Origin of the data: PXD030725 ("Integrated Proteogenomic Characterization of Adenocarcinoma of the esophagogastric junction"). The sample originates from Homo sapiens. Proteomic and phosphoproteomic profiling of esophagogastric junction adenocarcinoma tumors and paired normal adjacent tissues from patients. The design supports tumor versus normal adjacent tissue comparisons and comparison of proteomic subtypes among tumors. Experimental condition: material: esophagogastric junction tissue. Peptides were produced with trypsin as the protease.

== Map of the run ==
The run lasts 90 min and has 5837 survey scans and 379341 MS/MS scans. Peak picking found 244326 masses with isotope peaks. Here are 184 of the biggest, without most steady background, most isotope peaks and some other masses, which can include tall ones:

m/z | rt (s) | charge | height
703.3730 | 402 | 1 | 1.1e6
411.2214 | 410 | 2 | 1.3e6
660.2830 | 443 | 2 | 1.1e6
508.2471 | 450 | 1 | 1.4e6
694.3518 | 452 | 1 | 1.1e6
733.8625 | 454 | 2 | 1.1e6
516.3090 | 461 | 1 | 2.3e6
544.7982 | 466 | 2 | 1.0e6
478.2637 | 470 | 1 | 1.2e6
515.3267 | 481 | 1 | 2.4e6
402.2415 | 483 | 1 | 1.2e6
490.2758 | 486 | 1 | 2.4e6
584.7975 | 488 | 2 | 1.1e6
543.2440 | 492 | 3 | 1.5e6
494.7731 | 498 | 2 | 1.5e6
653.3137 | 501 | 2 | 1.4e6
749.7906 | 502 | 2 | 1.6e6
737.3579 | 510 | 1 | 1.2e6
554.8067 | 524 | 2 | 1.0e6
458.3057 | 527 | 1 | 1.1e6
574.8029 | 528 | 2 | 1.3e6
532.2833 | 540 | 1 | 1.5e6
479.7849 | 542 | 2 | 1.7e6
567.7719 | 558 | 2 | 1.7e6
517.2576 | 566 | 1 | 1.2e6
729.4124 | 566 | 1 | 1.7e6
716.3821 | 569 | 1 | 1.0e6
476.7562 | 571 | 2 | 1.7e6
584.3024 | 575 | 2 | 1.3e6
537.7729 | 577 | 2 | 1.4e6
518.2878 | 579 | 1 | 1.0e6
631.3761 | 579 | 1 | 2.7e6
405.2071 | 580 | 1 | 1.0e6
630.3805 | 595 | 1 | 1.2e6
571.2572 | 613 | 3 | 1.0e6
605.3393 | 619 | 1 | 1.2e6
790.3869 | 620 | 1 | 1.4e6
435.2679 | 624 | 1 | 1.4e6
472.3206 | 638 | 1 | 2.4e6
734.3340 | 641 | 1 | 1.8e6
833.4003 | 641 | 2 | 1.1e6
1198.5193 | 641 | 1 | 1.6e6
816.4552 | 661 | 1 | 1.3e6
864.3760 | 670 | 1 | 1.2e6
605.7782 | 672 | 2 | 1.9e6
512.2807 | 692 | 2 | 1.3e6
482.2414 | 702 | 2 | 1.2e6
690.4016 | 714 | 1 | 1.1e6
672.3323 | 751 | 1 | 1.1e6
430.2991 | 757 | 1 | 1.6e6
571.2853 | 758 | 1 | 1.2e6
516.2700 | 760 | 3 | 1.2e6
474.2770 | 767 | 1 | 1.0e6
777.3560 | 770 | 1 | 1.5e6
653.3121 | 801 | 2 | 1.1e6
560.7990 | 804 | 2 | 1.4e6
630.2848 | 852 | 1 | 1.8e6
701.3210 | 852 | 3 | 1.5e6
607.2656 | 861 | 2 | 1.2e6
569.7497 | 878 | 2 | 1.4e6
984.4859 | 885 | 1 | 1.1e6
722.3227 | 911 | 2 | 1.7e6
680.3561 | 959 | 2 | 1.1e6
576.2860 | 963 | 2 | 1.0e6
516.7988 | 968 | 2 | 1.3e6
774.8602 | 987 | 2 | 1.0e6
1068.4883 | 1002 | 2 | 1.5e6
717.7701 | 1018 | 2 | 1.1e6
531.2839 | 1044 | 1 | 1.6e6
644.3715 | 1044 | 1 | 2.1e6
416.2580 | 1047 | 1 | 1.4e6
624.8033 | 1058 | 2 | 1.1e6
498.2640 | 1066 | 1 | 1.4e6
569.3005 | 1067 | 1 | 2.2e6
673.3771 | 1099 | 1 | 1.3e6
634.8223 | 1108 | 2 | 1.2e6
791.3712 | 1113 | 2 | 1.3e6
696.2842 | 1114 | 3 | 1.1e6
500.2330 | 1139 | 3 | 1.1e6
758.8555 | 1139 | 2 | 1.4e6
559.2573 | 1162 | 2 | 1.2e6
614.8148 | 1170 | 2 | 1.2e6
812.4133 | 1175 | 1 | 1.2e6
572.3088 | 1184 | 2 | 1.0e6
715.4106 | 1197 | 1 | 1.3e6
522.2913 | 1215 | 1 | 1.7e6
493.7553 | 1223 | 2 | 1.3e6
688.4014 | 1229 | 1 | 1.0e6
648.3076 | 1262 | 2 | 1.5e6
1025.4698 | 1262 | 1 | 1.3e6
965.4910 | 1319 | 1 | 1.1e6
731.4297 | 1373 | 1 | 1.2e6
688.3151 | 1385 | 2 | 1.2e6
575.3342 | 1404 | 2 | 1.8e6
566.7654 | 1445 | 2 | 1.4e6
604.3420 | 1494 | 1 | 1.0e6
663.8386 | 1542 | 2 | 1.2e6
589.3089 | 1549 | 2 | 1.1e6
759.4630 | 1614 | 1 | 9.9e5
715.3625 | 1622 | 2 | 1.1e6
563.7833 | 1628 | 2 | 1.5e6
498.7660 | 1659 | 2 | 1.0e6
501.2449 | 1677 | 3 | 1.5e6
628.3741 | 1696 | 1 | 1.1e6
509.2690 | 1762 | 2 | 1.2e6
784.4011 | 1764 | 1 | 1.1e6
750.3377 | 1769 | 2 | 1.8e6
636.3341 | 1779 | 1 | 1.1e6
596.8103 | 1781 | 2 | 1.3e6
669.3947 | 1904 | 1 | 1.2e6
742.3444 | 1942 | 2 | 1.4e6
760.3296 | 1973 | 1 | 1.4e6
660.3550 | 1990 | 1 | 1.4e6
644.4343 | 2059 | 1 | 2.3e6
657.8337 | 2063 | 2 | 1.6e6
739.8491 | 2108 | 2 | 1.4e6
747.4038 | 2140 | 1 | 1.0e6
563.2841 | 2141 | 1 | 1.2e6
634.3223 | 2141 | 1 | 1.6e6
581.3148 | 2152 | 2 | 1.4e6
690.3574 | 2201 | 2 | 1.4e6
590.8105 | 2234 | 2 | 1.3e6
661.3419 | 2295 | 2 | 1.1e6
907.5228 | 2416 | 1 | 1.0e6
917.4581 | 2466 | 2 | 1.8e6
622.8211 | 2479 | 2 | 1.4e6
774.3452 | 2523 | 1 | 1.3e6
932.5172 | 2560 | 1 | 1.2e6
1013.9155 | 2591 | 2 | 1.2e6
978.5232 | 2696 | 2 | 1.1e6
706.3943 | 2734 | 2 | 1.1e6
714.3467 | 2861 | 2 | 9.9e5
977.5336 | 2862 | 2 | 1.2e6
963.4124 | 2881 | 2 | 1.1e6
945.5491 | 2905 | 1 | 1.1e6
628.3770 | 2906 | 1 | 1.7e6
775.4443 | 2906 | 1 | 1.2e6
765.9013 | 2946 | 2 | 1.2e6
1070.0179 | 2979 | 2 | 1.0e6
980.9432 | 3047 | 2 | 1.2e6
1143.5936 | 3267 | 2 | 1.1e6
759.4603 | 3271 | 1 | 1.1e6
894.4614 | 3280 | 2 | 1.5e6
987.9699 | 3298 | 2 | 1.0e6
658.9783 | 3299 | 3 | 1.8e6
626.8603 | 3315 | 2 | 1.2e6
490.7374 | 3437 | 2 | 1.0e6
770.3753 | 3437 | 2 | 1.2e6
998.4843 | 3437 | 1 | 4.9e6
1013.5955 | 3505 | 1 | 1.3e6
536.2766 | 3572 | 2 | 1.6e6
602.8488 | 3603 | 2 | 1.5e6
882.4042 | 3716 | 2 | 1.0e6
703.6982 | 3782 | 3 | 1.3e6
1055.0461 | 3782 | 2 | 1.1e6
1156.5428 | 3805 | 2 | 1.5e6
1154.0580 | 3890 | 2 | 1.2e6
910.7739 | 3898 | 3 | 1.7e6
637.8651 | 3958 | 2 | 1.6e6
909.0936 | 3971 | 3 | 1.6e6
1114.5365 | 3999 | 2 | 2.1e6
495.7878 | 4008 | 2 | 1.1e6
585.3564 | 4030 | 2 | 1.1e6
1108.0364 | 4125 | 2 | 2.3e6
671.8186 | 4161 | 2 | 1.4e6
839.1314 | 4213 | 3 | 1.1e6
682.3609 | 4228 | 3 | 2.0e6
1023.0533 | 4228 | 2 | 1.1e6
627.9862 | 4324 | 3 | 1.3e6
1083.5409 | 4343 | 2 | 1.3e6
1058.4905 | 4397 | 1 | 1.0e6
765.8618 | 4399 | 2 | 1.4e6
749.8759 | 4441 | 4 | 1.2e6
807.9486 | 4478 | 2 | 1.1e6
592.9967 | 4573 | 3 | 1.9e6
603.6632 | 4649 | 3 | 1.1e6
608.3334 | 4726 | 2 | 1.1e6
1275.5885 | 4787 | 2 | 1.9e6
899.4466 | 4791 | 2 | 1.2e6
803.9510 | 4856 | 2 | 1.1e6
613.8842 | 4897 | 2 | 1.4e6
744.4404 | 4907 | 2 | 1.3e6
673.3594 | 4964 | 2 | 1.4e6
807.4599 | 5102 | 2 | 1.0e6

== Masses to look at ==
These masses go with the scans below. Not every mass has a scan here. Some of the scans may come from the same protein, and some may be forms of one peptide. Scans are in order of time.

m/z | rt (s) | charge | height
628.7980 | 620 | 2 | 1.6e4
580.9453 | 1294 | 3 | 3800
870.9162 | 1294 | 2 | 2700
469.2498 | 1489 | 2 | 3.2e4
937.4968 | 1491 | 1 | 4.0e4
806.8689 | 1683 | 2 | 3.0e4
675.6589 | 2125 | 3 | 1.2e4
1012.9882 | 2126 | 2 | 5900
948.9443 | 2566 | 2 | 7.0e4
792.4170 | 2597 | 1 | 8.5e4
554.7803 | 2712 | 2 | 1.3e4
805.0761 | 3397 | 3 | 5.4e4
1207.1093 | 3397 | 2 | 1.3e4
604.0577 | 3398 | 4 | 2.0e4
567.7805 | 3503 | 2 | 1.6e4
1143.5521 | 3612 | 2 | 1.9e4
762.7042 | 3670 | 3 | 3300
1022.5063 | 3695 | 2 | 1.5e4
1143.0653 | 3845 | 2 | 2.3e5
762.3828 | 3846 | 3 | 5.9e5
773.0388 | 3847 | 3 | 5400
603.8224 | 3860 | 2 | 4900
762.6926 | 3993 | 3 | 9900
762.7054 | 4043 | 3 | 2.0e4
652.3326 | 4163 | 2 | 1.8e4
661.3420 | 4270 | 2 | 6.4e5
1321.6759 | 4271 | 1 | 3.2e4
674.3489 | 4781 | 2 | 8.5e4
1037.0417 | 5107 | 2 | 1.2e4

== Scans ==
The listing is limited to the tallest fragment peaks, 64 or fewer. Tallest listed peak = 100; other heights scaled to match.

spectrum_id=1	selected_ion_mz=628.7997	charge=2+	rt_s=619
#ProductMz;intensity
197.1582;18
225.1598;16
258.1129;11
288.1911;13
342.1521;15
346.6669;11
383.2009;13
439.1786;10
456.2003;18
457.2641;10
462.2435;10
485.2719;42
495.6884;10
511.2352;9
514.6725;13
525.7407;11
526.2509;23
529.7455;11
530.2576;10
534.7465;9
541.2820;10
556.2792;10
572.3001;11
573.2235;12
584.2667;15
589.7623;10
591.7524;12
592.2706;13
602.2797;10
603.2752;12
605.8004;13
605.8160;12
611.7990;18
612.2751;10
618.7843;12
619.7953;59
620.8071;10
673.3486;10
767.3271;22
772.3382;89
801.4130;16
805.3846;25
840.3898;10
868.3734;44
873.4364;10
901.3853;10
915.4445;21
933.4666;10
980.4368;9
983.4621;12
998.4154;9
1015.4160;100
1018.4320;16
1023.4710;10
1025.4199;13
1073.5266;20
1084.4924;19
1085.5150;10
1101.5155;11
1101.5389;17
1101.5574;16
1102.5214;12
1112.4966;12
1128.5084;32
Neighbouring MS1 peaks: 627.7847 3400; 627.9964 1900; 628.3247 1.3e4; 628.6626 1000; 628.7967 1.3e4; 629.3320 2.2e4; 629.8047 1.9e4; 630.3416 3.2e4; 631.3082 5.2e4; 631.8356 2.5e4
Likeliest peptide: KINESTQNWH
Assignment confidence: 99%
Labelled peaks:
225.1598 → b2-NH3
342.1521 → y2
439.1786 → y3-NH3
456.2003 → y3
485.2719 → b4
572.3001 → b5
584.2667 → y4
619.7953 → precursor-H2O^2
673.3486 → b6
772.3382 → y6
801.4130 → b7
901.3853 → y7
915.4445 → b8
998.4154 → y8-NH3
1015.4160 → y8
1084.4924 → b9-NH3
1101.5389 → b9
1128.5084 → y9

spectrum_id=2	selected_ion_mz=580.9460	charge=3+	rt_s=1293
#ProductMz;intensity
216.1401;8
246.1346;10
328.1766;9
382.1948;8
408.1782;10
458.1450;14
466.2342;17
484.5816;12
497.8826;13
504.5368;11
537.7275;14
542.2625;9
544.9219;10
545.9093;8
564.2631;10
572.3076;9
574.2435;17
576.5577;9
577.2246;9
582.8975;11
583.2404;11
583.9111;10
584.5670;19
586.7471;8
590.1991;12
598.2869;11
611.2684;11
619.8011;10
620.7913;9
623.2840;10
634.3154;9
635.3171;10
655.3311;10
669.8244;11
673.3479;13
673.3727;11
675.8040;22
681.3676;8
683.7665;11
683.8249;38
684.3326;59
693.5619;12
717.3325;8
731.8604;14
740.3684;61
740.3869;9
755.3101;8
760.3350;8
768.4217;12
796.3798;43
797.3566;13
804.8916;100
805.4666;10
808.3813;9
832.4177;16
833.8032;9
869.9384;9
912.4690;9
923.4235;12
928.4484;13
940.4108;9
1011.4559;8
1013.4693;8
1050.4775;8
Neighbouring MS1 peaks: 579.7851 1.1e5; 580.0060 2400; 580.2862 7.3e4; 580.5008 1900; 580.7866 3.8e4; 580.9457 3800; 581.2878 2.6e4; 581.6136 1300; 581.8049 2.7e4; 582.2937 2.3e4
Against scan 1, this peptide measures about 484.23 Da heavier. The peaks in common include that scan's b5 and b6. Shifted by that mass: that scan's y3 to 940.4108 (y7 here).
Likeliest peptide: KINESTQNWHQLEN
Assignment confidence: 99%
Labelled peaks:
328.1766 → b6-H2O^2
542.2625 → b9-H2O^2
572.3076 → b5
619.8011 → b10^2
623.2840 → y5-NH3
655.3311 → b6-H2O
673.3479 → b6
683.8249 → b11^2
684.3326 → b11^2+i
731.8604 → b12-NH3^2
740.3684 → b12^2
796.3798 → b13-NH3^2
804.8916 → b13^2
808.3813 → y6-H2O
940.4108 → y7
1050.4775 → y8-H2O

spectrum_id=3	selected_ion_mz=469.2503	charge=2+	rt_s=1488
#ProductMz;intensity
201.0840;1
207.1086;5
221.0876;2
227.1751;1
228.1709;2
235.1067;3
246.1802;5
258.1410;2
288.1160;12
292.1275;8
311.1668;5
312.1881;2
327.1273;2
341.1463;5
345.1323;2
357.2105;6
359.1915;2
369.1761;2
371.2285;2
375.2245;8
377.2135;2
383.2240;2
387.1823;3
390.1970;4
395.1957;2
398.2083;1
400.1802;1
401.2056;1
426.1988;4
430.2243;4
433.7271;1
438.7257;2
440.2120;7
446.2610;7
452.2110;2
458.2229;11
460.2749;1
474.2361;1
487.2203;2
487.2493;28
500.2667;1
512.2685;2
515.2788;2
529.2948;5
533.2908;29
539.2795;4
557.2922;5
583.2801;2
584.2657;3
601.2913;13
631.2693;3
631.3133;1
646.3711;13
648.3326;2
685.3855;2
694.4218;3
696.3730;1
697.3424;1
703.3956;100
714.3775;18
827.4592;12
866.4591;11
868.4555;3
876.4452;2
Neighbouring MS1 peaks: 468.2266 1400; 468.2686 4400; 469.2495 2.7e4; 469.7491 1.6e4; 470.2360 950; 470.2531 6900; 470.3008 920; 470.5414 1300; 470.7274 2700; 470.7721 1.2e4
Likeliest peptide: AYGLSAEVK
Assignment confidence: 99%
Labelled peaks:
201.0840 → internal AE
228.1709 → y2-H2O
235.1067 → b2
246.1802 → y2
258.1410 → y5-H2O^2
288.1160 → internal SAE
292.1275 → b3
357.2105 → y3-H2O
375.2245 → y3
446.2610 → y4
474.2361 → b5-H2O
515.2788 → y5-H2O
533.2908 → y5
646.3711 → y6
685.3855 → y7-H2O
703.3956 → y7
866.4591 → y8

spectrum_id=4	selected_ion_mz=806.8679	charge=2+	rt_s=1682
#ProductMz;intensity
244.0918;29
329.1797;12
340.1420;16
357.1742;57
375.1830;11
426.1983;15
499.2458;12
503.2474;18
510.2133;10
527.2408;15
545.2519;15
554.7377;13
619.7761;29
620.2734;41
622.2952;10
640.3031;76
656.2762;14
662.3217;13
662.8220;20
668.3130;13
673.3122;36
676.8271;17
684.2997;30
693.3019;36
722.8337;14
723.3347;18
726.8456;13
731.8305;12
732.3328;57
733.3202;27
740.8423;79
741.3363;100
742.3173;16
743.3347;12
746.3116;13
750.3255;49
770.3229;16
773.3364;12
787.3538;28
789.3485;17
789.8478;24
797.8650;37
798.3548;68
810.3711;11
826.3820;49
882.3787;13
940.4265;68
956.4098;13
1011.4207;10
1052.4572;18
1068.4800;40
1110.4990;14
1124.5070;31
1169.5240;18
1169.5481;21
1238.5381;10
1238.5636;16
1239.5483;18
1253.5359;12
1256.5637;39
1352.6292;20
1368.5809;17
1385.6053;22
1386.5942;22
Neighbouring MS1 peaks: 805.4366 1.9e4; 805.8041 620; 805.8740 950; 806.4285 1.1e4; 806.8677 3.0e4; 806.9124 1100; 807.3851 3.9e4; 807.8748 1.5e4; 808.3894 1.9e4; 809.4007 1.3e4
Relative to scan 2, this peptide measures about 128.09 Da lighter. Recurring here: scan 2's y7. Shifted by that mass, divided by the ion's charge: scan 2's b6 to 545.2519 (b5 here), b11^2 to 619.7761 (b10^2 here), b13^2 to 740.8423 (b12^2 here).
Likeliest peptide: INESTQNWHQLEN
Assignment confidence: 99%
Labelled peaks:
244.0918 → y2-H2O
329.1797 → a3
357.1742 → b3
375.1830 → y3
426.1983 → b4-H2O
503.2474 → y4
527.2408 → b5-H2O
545.2519 → b5
619.7761 → b10^2
620.2734 → y10-NH3^2
622.2952 → y5-H2O
640.3031 → y5
656.2762 → b6-NH3
673.3122 → b6
684.2997 → y11-H2O^2
693.3019 → y11^2
731.8305 → b12-H2O^2
732.3328 → b12-NH3^2
740.8423 → b12^2
750.3255 → y12^2
770.3229 → b7-NH3
787.3538 → b7
797.8650 → precursor-H2O^2
798.3548 → precursor-NH3^2
826.3820 → y6
940.4265 → y7
956.4098 → b8-NH3
1068.4800 → y8
1110.4990 → b9
1169.5240 → y9
1238.5636 → b10
1239.5483 → y10-NH3
1256.5637 → y10
1368.5809 → y11-NH3
1385.6053 → y11

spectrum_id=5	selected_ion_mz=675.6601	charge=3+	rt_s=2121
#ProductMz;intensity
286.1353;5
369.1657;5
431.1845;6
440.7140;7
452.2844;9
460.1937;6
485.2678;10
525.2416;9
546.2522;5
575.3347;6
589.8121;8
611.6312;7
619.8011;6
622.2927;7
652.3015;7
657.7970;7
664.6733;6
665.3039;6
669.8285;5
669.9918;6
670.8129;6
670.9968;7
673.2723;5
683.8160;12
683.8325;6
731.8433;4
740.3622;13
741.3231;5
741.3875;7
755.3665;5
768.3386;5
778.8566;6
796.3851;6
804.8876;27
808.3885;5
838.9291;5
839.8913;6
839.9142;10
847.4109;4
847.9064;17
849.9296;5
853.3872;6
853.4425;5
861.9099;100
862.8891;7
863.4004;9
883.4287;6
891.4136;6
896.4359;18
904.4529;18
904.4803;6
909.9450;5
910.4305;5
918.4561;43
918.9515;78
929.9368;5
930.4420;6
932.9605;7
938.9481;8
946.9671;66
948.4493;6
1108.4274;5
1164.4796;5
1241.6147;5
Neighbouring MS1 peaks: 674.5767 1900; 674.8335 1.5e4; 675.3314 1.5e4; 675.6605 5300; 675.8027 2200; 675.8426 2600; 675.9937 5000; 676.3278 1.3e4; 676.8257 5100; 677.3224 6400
Compared with scan 2, the neutral mass is about 284.14 Da heavier. Shared peaks include that scan's b10^2, b11^2, b12^2 and b13^2.
Likeliest peptide: KINESTQNWHQLENIGN
Assignment confidence: 99%
Labelled peaks:
286.1353 → y3-NH3
485.2678 → b4
546.2522 → y5
619.8011 → b10^2
669.9918 → precursor-NH3^3
683.8325 → b11^2
731.8433 → b12-NH3^2
740.3622 → b12^2
796.3851 → b13-NH3^2
804.8876 → b13^2
853.3872 → b14-NH3^2
861.9099 → b14^2
909.9450 → b15-NH3^2
918.4561 → b15^2
918.9515 → b15^2+i
946.9671 → b16^2

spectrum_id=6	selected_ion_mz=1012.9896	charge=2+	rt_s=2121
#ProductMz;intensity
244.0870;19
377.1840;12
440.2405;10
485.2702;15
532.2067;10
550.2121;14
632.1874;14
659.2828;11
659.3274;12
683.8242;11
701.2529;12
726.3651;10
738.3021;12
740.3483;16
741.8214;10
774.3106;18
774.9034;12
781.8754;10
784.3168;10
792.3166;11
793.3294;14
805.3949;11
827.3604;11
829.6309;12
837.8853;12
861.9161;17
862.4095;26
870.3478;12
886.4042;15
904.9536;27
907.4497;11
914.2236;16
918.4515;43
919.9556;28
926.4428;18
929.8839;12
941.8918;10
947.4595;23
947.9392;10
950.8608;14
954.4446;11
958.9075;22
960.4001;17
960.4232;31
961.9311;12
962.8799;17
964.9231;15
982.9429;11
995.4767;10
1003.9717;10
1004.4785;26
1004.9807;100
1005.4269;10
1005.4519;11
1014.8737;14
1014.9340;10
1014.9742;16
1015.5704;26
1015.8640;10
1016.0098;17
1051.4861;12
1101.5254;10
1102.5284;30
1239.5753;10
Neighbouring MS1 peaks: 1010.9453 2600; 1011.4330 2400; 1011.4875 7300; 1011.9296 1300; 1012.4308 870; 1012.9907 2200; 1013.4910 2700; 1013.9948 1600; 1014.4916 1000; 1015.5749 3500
Same neutral mass as scan 5, at another charge and at about the same time. The peaks in common include that scan's b4, b11^2, b14^2 and b15^2.
Likeliest peptide: KINESTQNWHQLENIGN
Assignment confidence: 65%
Labelled peaks:
485.2702 → b4
659.3274 → y6
683.8242 → b11^2
861.9161 → b14^2
918.4515 → b15^2
1004.4785 → precursor-NH3^2
1101.5254 → b9

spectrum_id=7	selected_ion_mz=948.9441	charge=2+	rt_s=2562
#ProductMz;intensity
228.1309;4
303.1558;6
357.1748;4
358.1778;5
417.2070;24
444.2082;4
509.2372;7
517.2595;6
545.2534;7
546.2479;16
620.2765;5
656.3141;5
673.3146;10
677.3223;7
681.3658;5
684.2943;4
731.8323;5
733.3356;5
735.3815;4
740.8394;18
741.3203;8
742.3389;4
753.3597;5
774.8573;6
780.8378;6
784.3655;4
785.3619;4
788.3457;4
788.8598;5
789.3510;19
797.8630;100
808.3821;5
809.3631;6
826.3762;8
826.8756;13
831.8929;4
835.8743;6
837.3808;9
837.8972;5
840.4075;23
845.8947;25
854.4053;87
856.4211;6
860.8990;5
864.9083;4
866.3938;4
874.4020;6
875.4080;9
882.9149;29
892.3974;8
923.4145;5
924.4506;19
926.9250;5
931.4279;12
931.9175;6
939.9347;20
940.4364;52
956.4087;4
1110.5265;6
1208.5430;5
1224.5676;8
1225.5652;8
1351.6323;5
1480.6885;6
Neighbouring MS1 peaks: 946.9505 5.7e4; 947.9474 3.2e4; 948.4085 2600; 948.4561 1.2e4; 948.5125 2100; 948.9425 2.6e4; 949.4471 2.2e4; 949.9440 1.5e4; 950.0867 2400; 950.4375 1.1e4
Against scan 5, this peptide measures about 128.08 Da lighter. Shared peaks include scan 5's y5. Moved by the same mass, divided by the ion's charge: that scan's b4 to 357.1748 (b3 here), b13^2 to 740.8394 (b12^2 here), b14^2 to 797.8630 (b13^2 here), b15^2 to 854.4053 (b14^2 here), b16^2 to 882.9149 (b15^2 here).
Likeliest peptide: INESTQNWHQLENIGN
Assignment confidence: 99%
Labelled peaks:
228.1309 → b2
357.1748 → b3
417.2070 → y4
444.2082 → b4
517.2595 → a5
545.2534 → b5
546.2479 → y5
673.3146 → b6
731.8323 → b12-H2O^2
740.8394 → b12^2
788.8598 → b13-H2O^2
789.3510 → b13-NH3^2
797.8630 → b13^2
826.3762 → y14-H2O^2
826.8756 → y14-H2O^2+i
845.8947 → b14-NH3^2
854.4053 → b14^2
874.4020 → b15-NH3^2
882.9149 → b15^2
892.3974 → y15^2
924.4506 → y8
939.9347 → precursor-H2O^2
940.4364 → precursor-NH3^2
956.4087 → b8-NH3
1110.5265 → y9
1224.5676 → y10
1225.5652 → y10+i
1351.6323 → b11

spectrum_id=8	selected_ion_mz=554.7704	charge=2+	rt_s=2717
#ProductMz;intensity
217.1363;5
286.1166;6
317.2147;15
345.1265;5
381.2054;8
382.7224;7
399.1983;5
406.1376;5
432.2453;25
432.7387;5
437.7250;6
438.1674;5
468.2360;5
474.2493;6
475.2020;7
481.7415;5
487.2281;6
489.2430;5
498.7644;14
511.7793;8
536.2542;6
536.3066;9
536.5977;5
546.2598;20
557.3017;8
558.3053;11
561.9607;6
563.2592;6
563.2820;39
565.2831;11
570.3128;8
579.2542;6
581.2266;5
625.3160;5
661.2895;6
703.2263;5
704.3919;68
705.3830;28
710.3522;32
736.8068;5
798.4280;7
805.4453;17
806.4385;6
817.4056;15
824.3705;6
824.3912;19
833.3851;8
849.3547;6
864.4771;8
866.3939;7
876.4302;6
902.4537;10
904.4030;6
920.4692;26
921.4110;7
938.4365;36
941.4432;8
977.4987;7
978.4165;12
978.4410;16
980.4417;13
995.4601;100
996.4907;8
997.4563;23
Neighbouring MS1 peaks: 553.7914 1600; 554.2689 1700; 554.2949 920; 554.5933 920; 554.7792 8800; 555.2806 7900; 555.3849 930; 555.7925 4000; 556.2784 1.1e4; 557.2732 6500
Likeliest peptide: IGNNFMDGLK
Assignment confidence: 99%
Labelled peaks:
317.2147 → y3
399.1983 → b4
432.2453 → y4
546.2598 → b5
563.2820 → y5
710.3522 → y6
824.3912 → y7
849.3547 → b8
921.4110 → y8-NH3
938.4365 → y8
978.4410 → y9-NH3
995.4601 → y9

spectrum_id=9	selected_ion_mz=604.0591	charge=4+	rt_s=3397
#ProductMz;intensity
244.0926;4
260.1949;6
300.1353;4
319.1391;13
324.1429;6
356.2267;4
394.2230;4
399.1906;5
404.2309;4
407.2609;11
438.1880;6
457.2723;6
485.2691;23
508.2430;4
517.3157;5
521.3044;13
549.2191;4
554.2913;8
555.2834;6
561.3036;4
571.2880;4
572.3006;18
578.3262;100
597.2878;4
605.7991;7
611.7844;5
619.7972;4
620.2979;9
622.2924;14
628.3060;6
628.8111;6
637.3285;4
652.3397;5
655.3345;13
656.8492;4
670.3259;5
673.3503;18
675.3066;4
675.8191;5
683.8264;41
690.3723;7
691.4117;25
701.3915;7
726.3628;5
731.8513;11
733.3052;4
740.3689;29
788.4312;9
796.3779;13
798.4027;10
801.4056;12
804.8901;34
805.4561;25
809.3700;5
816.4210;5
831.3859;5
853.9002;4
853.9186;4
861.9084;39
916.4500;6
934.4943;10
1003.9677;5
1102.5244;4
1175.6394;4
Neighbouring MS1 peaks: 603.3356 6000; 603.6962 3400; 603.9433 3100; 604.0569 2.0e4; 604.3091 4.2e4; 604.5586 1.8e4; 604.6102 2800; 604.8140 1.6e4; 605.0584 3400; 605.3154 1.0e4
Relative to scan 5, this peptide measures about 388.25 Da heavier. Recurring here: scan 5's b4, b10^2, b11^2, b12^2, b13^2 and b14^2. Moved by the same mass: scan 5's y5 to 934.4943 (y8 here).
Likeliest peptide: KINESTQNWHQLENIGNFIK
Assignment confidence: 99%
Labelled peaks:
244.0926 → internal NE
260.1949 → y2
319.1391 → internal GNF
324.1429 → internal WH
356.2267 → b3
407.2609 → y3
438.1880 → internal NWH
457.2723 → a4
485.2691 → b4
521.3044 → y4
554.2913 → b5-H2O
561.3036 → y5-NH3
572.3006 → b5
578.3262 → y5
619.7972 → b10^2
655.3345 → b6-H2O
656.8492 → y11^2
673.3503 → b6
675.3066 → b11-NH3^2
683.8264 → b11^2
691.4117 → y6
731.8513 → b12-NH3^2
740.3689 → b12^2
788.4312 → y7-NH3
796.3779 → b13-NH3^2
798.4027 → y13-NH3^2
801.4056 → b7
804.8901 → b13^2
805.4561 → y7
861.9084 → b14^2
934.4943 → y8
1003.9677 → b17^2
1175.6394 → y10

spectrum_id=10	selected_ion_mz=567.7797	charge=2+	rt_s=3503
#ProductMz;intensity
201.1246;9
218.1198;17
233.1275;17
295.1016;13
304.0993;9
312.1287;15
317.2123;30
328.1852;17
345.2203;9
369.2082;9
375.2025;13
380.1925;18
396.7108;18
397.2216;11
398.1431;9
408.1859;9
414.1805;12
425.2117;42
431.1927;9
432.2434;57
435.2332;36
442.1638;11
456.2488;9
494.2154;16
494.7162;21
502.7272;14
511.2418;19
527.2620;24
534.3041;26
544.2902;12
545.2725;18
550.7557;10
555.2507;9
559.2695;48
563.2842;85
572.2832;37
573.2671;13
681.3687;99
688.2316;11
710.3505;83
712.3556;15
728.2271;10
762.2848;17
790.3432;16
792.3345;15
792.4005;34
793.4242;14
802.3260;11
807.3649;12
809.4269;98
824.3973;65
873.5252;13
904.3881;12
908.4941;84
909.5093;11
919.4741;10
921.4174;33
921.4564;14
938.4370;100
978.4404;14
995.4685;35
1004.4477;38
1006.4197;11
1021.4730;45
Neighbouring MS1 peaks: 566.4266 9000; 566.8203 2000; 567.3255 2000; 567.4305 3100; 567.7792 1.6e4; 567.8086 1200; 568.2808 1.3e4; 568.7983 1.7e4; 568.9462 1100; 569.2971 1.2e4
Likeliest peptide: not identified

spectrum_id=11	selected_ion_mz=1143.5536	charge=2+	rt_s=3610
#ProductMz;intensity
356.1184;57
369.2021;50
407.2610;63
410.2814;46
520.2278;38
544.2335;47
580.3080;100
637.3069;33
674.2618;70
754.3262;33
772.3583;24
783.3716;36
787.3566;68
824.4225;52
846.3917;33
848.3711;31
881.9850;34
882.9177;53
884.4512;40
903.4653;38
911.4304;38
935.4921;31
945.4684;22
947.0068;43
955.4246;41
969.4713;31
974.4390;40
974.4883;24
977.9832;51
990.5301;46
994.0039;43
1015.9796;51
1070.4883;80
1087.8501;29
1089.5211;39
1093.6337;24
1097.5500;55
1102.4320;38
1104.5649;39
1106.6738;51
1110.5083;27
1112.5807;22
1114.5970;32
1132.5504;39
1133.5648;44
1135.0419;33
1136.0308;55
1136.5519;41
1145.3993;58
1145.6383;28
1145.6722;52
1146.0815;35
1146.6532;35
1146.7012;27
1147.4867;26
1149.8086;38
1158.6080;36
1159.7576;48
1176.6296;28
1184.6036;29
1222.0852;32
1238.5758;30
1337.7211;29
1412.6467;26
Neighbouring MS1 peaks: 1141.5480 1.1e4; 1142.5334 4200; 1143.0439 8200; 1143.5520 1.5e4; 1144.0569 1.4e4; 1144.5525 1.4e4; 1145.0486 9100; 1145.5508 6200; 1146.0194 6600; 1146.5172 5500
Likeliest peptide: no confident match

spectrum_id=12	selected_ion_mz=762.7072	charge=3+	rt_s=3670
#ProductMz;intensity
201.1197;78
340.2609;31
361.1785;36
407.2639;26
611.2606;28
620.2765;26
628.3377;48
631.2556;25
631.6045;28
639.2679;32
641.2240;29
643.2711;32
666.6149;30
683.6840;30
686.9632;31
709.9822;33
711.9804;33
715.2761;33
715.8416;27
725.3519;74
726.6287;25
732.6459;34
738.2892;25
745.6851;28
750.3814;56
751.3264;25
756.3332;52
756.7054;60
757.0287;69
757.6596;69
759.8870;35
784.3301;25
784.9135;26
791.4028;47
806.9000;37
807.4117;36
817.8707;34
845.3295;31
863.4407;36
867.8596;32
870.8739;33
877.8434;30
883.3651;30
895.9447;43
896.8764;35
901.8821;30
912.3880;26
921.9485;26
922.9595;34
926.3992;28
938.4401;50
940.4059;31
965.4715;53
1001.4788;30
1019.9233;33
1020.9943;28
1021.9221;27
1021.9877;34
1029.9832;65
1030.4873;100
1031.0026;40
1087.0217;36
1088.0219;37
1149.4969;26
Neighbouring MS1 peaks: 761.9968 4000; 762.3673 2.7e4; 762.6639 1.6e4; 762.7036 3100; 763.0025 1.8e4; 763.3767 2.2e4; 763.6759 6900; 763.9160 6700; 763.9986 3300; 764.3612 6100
Likeliest peptide: INESTQNWHQLENIGN(deam)FIK
Assignment confidence: 25%
Alternatives: INESTQNWHQLEN(deam)IGNFIK (confidence 15%); INESTQNWHQ(deam)LENIGNFIK (confidence 10%); INESTQN(deam)WHQLENIGNFIK (confidence 10%)
The peaks do not settle the modification site.
Labelled peaks (top candidate):
407.2639 → y3
611.2606 → b10-NH3^2
750.3814 → y12^2
756.7054 → precursor-H2O^3
757.0287 → precursor-NH3^3
807.4117 → y13^2
921.9485 → y15^2
965.4715 → y16^2
1020.9943 → y17-H2O^2
1029.9832 → y17^2
1030.4873 → y17^2+i
1087.0217 → y18^2

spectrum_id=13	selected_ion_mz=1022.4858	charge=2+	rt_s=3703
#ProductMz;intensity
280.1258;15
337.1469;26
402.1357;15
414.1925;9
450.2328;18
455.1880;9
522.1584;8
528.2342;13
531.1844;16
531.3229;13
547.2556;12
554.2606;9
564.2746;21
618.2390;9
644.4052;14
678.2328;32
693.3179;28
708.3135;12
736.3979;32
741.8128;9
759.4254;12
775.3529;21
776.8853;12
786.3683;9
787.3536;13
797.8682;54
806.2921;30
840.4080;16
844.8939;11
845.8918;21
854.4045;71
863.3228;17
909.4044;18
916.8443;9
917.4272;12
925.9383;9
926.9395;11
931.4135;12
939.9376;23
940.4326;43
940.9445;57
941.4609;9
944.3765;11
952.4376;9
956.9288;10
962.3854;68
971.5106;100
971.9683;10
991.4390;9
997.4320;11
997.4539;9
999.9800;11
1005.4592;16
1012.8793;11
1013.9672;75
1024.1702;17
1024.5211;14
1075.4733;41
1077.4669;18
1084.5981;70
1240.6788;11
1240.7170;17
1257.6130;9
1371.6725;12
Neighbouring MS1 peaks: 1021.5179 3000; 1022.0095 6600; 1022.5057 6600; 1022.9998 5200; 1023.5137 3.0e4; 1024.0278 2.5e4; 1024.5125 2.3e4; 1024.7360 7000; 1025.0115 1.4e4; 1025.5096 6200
Against scan 7, the neutral mass is about 147.08 Da heavier. Recurring here: that scan's b13^2 and b14^2. Moved by the same mass: that scan's y5 to 693.3179 (y6 here).
Likeliest peptide: INESTQNWHQLENIGNF
Assignment confidence: 80%
Labelled peaks:
280.1258 → y2
337.1469 → y3
450.2328 → y4
564.2746 → y5
693.3179 → y6
787.3536 → b7
797.8682 → b13^2
845.8918 → b14-NH3^2
854.4045 → b14^2
917.4272 → y8-NH3
931.4135 → b16-NH3^2
939.9376 → b16^2
940.4326 → b16^2+i
956.9288 → y16-H2O^2
1013.9672 → precursor-NH3^2

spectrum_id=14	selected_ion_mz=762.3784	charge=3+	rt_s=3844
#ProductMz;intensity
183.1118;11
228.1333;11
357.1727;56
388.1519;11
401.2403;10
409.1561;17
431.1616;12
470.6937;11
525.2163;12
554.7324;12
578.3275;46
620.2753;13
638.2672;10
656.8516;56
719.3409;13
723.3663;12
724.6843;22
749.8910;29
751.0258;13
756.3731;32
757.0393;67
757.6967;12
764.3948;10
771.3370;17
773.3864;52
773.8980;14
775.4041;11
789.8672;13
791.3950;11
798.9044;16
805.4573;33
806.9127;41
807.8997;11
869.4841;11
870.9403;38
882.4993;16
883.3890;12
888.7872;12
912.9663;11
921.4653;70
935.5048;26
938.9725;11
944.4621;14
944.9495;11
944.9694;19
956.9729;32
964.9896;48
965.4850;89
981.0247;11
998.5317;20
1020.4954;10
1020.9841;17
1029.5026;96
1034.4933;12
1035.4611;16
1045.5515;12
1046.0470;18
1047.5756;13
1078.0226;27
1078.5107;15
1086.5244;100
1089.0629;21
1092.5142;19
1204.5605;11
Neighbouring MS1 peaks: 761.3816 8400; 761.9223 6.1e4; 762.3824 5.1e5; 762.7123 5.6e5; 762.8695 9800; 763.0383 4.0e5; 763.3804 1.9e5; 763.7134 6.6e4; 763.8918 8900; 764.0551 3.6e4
Relative to scan 9, this peptide measures about 128.09 Da lighter. Recurring here: that scan's y5, y7 and y11^2. Shifted by that mass: scan 9's b3 to 228.1333 (b2 here), b4 to 357.1727 (b3 here).
Likeliest peptide: INESTQNWHQLENIGNFIK
Assignment confidence: 99%
Labelled peaks:
228.1333 → b2
357.1727 → b3
578.3275 → y5
656.8516 → y11^2
724.6843 → y18^3
749.8910 → y12^2
756.3731 → precursor-H2O^3
805.4573 → y7
806.9127 → y13^2
870.9403 → y14^2
921.4653 → y15^2
964.9896 → y16^2
965.4850 → y16^2+i
1020.4954 → y17-H2O^2
1020.9841 → y17-NH3^2
1029.5026 → y17^2
1047.5756 → y9
1086.5244 → y18^2

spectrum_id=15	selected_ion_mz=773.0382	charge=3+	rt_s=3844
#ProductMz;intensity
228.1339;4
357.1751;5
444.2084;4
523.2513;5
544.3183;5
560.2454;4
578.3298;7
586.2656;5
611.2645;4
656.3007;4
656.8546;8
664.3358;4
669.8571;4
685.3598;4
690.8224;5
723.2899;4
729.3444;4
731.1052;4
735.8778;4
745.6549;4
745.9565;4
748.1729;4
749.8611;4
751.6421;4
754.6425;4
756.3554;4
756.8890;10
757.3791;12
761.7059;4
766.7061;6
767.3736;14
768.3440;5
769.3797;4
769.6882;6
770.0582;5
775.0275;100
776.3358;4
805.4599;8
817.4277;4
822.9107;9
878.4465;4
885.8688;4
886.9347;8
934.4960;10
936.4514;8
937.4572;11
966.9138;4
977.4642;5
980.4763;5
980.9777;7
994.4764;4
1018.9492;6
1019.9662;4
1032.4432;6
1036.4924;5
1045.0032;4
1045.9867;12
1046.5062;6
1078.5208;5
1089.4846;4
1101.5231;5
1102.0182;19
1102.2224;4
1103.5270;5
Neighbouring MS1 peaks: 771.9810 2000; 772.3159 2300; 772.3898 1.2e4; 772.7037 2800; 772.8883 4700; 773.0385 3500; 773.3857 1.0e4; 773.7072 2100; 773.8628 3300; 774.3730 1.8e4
Against scan 14, this peptide measures about 31.98 Da heavier. Recurring here: scan 14's b2, b3, y5, y7 and y11^2. Moved by the same mass, divided by the ion's charge: that scan's y13^2 to 822.9107, y14^2 to 886.9347, y15^2 to 937.4572, y16^2 to 980.9777.
Likeliest peptide: INESTQNW(diox)HQLENIGNFIK
Assignment confidence: 85%
Labelled peaks:
228.1339 → b2
357.1751 → b3
444.2084 → b4
578.3298 → y5
656.8546 → y11^2
756.8890 → y12-H2O^2
757.3791 → y12-NH3^2
767.3736 → precursor-NH3^3
805.4599 → y7
822.9107 → y13^2
886.9347 → y14^2
934.4960 → y8
937.4572 → y15^2
980.9777 → y16^2
1036.4924 → y17-H2O^2

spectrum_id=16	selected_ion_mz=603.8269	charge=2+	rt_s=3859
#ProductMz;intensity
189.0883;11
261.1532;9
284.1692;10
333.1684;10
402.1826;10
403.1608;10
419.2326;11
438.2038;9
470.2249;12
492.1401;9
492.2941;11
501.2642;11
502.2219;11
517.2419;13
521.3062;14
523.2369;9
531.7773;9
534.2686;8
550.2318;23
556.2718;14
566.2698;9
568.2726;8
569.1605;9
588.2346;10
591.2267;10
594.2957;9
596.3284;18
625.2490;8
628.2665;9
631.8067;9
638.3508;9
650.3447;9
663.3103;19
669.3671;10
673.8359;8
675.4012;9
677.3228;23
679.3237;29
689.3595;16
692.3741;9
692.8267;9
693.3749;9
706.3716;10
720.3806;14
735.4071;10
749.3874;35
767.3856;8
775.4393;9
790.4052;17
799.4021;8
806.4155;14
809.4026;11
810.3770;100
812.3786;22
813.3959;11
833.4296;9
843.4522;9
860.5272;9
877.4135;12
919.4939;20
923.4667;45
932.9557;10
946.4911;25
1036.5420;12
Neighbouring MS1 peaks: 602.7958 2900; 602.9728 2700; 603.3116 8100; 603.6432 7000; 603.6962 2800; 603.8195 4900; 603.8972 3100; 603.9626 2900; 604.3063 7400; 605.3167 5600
Likeliest peptide: GIILC(cam)EFINK
Assignment confidence: 99%
Labelled peaks:
261.1532 → y2
403.1608 → internal LC(cam)E
521.3062 → y4
550.2318 → internal LC(cam)EF
650.3447 → y5
810.3770 → y6
833.4296 → b7
923.4667 → y7
946.4911 → b8
1036.5420 → y8

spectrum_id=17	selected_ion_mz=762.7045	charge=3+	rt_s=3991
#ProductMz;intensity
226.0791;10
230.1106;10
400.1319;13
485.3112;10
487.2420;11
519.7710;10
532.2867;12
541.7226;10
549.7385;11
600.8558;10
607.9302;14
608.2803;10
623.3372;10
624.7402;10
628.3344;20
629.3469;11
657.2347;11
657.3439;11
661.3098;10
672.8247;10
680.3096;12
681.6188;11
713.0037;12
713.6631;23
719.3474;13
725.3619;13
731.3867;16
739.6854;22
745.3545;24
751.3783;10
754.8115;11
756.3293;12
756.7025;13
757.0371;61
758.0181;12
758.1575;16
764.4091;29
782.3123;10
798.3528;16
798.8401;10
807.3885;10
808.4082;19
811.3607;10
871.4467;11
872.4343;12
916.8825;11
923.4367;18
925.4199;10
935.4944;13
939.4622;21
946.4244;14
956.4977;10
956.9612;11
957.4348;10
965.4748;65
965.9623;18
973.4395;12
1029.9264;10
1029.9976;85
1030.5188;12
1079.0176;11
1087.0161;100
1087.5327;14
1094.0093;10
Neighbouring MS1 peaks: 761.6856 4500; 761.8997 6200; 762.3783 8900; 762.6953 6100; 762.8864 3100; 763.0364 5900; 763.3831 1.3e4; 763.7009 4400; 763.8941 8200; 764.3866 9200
Likeliest peptide: INESTQNWHQLEN(deam)IGNFIK
Assignment confidence: 40%
Alternatives: INESTQNWHQLENIGN(deam)FIK (confidence 15%)
The peaks do not settle the modification site.
Labelled peaks (top candidate):
657.3439 → y11^2
756.7025 → precursor-H2O^3
757.0371 → precursor-NH3^3
798.3528 → b13^2
871.4467 → y14^2
935.4944 → y8
956.9612 → y16-NH3^2
965.4748 → y16^2
973.4395 → b8
1029.9976 → y17^2
1087.0161 → y18^2

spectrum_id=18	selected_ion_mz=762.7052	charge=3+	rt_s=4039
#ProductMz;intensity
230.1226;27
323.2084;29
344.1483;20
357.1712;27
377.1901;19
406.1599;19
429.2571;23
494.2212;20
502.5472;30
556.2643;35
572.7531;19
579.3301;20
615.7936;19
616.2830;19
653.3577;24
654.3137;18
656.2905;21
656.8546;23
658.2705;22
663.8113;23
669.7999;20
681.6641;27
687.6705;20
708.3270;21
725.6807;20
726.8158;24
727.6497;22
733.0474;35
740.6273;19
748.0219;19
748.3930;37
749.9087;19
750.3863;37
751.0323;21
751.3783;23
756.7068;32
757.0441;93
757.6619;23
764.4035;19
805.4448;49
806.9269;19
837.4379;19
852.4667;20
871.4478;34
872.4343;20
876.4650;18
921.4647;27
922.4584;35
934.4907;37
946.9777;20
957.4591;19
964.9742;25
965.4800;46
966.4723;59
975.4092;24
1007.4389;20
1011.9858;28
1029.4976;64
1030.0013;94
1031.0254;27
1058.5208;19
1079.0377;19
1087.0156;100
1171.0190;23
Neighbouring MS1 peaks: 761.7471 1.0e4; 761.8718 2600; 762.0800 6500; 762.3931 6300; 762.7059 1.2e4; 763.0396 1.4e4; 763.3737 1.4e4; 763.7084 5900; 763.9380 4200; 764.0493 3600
Against scan 14, the neutral mass is about 0.98 Da heavier. Recurring here: scan 14's b3, y7, y11^2, y12^2 and y13^2. Moved by the same mass, divided by the ion's charge: scan 14's y14^2 to 871.4478, y16^2 to 965.4800, y17^2 to 1030.0013, y18^2 to 1087.0156.
Likeliest peptide: INESTQ(deam)NWHQLENIGNFIK
Assignment confidence: 55%
Alternatives: INESTQN(deam)WHQLENIGNFIK (confidence 30%); IN(deam)ESTQNWHQLENIGNFIK (confidence 10%)
The peaks do not settle the modification site.
Labelled peaks (top candidate):
357.1712 → b3
579.3301 → y10-H2O^2
656.2905 → b6-H2O
656.8546 → y11^2
749.9087 → y12^2
756.7068 → precursor-H2O^3
757.0441 → precursor-NH3^3
805.4448 → y7
806.9269 → y13^2
871.4478 → y14^2
934.4907 → y8
965.4800 → y16^2
1030.0013 → y17^2
1087.0156 → y18^2

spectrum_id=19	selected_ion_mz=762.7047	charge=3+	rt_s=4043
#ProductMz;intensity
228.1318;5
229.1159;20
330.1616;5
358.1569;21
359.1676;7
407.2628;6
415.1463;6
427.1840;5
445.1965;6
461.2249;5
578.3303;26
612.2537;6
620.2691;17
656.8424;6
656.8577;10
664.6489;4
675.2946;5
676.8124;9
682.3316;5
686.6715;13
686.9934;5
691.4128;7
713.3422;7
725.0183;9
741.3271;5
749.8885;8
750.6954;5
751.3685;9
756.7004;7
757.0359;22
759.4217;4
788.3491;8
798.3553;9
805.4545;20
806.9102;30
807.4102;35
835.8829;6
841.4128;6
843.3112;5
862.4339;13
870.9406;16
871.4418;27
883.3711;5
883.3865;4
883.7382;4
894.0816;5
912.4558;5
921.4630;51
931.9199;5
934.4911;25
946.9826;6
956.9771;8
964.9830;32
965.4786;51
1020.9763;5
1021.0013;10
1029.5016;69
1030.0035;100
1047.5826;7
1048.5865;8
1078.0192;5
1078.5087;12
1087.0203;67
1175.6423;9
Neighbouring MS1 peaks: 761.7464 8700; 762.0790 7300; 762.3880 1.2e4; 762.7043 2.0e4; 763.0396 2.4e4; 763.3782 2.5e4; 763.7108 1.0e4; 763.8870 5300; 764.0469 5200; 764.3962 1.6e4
Compared with scan 14, this peptide measures about 0.98 Da heavier. The peaks in common include scan 14's y9, y11^2, y12^2, y13^2, y14^2, y15^2, y16^2 and y17^2. Moved by the same mass, divided by the ion's charge: scan 14's b2 to 229.1159, b3 to 358.1569, y18^2 to 1087.0203.
Likeliest peptide: IN(deam)ESTQNWHQLENIGNFIK
Assignment confidence: 98%
Labelled peaks:
228.1318 → internal NI
229.1159 → b2
330.1616 → a3
358.1569 → b3
407.2628 → y3
427.1840 → b4-H2O
445.1965 → b4
578.3303 → y5
620.2691 → b10^2
656.8577 → y11^2
676.8124 → b11^2
686.6715 → y17^3
691.4128 → y6
741.3271 → b12^2
749.8885 → y12^2
756.7004 → precursor-H2O^3
757.0359 → precursor-NH3^3
788.3491 → b7
798.3553 → b13^2
805.4545 → y7
806.9102 → y13^2
807.4102 → y13^2+i
862.4339 → y14-NH3^2
870.9406 → y14^2
871.4418 → y14^2+i
912.4558 → y15-H2O^2
921.4630 → y15^2
931.9199 → b16-NH3^2
934.4911 → y8
964.9830 → y16^2
965.4786 → y16^2+i
1021.0013 → y17-NH3^2
1029.5016 → y17^2
1030.0035 → y17^2+i
1047.5826 → y9
1048.5865 → y9+i
1078.0192 → y18-H2O^2
1078.5087 → y18-NH3^2
1087.0203 → y18^2
1175.6423 → y10

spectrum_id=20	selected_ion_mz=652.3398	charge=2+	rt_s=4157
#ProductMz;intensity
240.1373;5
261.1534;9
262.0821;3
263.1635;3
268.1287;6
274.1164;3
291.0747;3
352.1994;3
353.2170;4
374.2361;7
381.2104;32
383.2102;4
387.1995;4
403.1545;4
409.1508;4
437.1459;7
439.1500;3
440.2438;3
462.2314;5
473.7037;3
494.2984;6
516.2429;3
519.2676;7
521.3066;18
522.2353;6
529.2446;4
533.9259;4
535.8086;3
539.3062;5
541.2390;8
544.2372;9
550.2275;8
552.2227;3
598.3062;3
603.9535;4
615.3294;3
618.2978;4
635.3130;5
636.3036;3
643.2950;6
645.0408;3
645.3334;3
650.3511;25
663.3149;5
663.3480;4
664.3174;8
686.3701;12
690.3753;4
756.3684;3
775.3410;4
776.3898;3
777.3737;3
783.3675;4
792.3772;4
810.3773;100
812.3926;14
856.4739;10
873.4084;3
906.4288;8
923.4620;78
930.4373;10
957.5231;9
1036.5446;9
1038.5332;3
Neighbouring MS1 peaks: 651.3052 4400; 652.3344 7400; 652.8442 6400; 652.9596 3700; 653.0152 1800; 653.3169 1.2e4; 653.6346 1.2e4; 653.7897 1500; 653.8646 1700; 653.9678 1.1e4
Against scan 16, the neutral mass is about 97.03 Da heavier. Recurring here: that scan's y2, y4, y5, y6, y7 and y8. Moved by the same mass: that scan's b7 to 930.4373 (b8 here).
Likeliest peptide: D(-h2o)GIILC(cam)EFINK
Assignment confidence: 85%
Labelled peaks:
240.1373 → a3
261.1534 → y2
268.1287 → b3
353.2170 → a4
374.2361 → y3
381.2104 → b4
437.1459 → internal C(cam)EF
462.2314 → y7^2
494.2984 → b5
516.2429 → internal ILC(cam)E
521.3066 → y4
550.2275 → internal LC(cam)EF
650.3511 → y5
783.3675 → b7
792.3772 → y6-H2O
810.3773 → y6
906.4288 → y7-NH3
923.4620 → y7
930.4373 → b8
1036.5446 → y8

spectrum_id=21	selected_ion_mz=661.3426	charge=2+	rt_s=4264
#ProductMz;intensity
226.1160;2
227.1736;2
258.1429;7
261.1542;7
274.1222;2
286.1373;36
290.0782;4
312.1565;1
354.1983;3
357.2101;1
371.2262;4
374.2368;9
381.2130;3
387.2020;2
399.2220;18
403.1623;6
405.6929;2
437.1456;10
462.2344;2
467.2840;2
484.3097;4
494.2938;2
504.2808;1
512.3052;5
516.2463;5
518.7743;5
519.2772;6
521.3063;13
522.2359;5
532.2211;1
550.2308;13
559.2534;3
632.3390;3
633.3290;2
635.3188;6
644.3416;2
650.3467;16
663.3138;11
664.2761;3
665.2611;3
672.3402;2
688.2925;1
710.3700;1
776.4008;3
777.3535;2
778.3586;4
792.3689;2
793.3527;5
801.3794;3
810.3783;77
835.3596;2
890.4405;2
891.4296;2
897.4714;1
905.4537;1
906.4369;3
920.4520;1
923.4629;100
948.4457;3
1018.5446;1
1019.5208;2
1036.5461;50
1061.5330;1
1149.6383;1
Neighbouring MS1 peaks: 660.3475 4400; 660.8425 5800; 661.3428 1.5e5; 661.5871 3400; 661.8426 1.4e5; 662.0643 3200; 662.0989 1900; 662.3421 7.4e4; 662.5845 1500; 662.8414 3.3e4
Against scan 20, this peptide measures about 18.01 Da heavier. Shared peaks include that scan's y2, y3, y4, y5, y6, y7, y7^2 and y8. Moved by the same mass: that scan's b3 to 286.1373, b4 to 399.2220, b5 to 512.3052, b7 to 801.3794, b8 to 948.4457.
Likeliest peptide: DGIILC(cam)EFINK
Assignment confidence: 99%
Labelled peaks:
227.1736 → internal II
258.1429 → a3
261.1542 → y2
274.1222 → internal LC(cam)
286.1373 → b3
290.0782 → internal C(cam)E
357.2101 → y3-NH3
371.2262 → a4
374.2368 → y3
381.2130 → b4-H2O
387.2020 → internal ILC(cam)
399.2220 → b4
403.1623 → internal LC(cam)E
405.6929 → y6^2
437.1456 → internal C(cam)EF
462.2344 → y7^2
484.3097 → a5
494.2938 → b5-H2O
504.2808 → y4-NH3
512.3052 → b5
516.2463 → internal ILC(cam)E
518.7743 → y8^2
519.2772 → y8^2+i
521.3063 → y4
550.2308 → internal LC(cam)EF
632.3390 → y5-H2O
633.3290 → y5-NH3
644.3416 → a6
650.3467 → y5
672.3402 → b6
792.3689 → y6-H2O
793.3527 → y6-NH3
801.3794 → b7
810.3783 → y6
905.4537 → y7-H2O
906.4369 → y7-NH3
920.4520 → a8
923.4629 → y7
948.4457 → b8
1018.5446 → y8-H2O
1019.5208 → y8-NH3
1036.5461 → y8
1061.5330 → b9
1149.6383 → y9

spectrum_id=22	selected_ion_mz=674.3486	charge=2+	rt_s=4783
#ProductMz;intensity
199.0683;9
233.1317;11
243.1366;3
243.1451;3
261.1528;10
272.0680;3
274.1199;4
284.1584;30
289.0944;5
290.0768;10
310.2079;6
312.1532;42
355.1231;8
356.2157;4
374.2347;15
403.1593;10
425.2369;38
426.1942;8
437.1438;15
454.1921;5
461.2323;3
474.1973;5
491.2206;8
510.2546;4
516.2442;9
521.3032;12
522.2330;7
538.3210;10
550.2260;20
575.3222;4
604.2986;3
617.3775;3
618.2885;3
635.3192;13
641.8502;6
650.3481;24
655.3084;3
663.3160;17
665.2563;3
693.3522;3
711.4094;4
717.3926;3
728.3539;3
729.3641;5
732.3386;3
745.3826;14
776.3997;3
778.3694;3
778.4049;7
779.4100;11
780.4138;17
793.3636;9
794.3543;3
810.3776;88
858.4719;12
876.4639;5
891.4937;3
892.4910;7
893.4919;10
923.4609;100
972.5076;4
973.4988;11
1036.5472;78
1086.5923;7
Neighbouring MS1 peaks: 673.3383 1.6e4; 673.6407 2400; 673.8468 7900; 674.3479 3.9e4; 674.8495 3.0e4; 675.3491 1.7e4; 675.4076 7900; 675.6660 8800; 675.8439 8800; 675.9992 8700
Compared with scan 21, this peptide measures about 26.01 Da heavier. Recurring here: scan 21's y2, y3, y4, y5, y6, y7 and y8. Moved by the same mass: that scan's b3 to 312.1532, b4 to 425.2369, b5 to 538.3210.
Likeliest peptide: (+26)-DGIILC(cam)EFINK
Assignment confidence: 85%
Labelled peaks:
199.0683 → b2
243.1451 → y2-H2O
261.1528 → y2
272.0680 → internal C(cam)E-H2O
274.1199 → internal LC(cam)
284.1584 → a3
290.0768 → internal C(cam)E
312.1532 → b3
374.2347 → y3
403.1593 → internal LC(cam)E
425.2369 → b4
437.1438 → internal C(cam)EF
510.2546 → y8-NH3^2
516.2442 → internal ILC(cam)E
521.3032 → y4
538.3210 → b5
550.2260 → internal LC(cam)EF
575.3222 → y9^2
650.3481 → y5
810.3776 → y6
923.4609 → y7
1036.5472 → y8

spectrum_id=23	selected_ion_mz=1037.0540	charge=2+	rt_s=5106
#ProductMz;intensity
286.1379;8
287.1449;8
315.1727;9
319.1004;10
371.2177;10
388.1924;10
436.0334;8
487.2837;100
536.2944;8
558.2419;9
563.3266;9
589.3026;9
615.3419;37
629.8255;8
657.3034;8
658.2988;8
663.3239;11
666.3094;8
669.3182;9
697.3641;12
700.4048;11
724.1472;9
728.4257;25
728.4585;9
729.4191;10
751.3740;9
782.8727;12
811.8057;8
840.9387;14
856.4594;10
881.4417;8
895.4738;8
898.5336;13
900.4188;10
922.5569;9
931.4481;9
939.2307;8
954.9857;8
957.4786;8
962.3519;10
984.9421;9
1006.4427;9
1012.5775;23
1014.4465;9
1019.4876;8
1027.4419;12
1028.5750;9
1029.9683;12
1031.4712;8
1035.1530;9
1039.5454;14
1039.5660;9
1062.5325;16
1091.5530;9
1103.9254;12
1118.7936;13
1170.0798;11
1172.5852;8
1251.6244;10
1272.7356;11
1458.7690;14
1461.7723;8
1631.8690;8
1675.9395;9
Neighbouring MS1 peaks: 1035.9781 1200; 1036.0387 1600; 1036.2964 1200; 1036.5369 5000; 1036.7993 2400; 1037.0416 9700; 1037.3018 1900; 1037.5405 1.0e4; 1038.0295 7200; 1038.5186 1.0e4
Likeliest peptide: DGIILC(cam)EFINK(ac)LQPGSVK
Assignment confidence: 40%
Labelled peaks:
286.1379 → b3
487.2837 → y5
563.3266 → y10^2
615.3419 → y6
728.4257 → y7
898.5336 → y8
954.9857 → b17-H2O^2
1012.5775 → y9
1272.7356 → y11
1458.7690 → b12

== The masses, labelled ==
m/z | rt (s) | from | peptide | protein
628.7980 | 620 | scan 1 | KINESTQNWH | CNN1
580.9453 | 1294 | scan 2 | KINESTQNWHQLEN | CNN1
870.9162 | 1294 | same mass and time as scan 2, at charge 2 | KINESTQNWHQLEN | CNN1
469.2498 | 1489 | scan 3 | AYGLSAEVK | CNN1
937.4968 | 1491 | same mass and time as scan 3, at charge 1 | AYGLSAEVK | CNN1
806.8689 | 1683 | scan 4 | INESTQNWHQLEN | CNN1
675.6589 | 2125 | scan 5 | KINESTQNWHQLENIGN | CNN1
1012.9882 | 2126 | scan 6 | KINESTQNWHQLENIGN (uncertain) | CNN1, if the peptide is right
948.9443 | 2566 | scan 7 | INESTQNWHQLENIGN | CNN1
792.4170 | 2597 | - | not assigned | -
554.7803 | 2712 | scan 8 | IGNNFMDGLK | CNN1
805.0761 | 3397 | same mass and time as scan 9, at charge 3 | KINESTQNWHQLENIGNFIK | CNN1
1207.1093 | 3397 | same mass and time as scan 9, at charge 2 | KINESTQNWHQLENIGNFIK | CNN1
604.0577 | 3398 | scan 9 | KINESTQNWHQLENIGNFIK | CNN1
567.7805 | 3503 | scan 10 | not assigned | -
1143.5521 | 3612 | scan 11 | not assigned | -
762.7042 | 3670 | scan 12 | INESTQNWHQLENIGN(deam)FIK (only a guess) | CNN1, if the peptide is right
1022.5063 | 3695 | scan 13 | INESTQNWHQLENIGNF (uncertain) | CNN1, if the peptide is right
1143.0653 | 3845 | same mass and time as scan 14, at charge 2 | INESTQNWHQLENIGNFIK | CNN1
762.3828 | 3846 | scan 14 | INESTQNWHQLENIGNFIK | CNN1
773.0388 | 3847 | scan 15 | INESTQNW(diox)HQLENIGNFIK | CNN1
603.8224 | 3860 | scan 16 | GIILC(cam)EFINK | CNN1
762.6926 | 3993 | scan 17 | INESTQNWHQLEN(deam)IGNFIK (only a guess) | CNN1, if the peptide is right
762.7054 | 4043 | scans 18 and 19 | IN(deam)ESTQNWHQLENIGNFIK | CNN1
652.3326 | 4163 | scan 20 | D(-h2o)GIILC(cam)EFINK | CNN1
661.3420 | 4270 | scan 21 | DGIILC(cam)EFINK | CNN1
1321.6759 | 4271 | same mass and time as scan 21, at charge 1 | DGIILC(cam)EFINK | CNN1
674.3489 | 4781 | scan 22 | (+26)-DGIILC(cam)EFINK | CNN1
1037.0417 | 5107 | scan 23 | DGIILC(cam)EFINK(ac)LQPGSVK (only a guess) | CNN1, if the peptide is right

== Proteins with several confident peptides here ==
- Scans 1, 2, 3, 4, 5, 7, 8, 9, 14, 15, 16, 18, 19, 20, 21 and 22: 11 peptides of Calponin-1 (CNN1, P51911). These scans cover residues 11-19, 46-66 and 74-93 of its 297 residues. Scans 6, 12, 13, 17 and 23 may belong here too.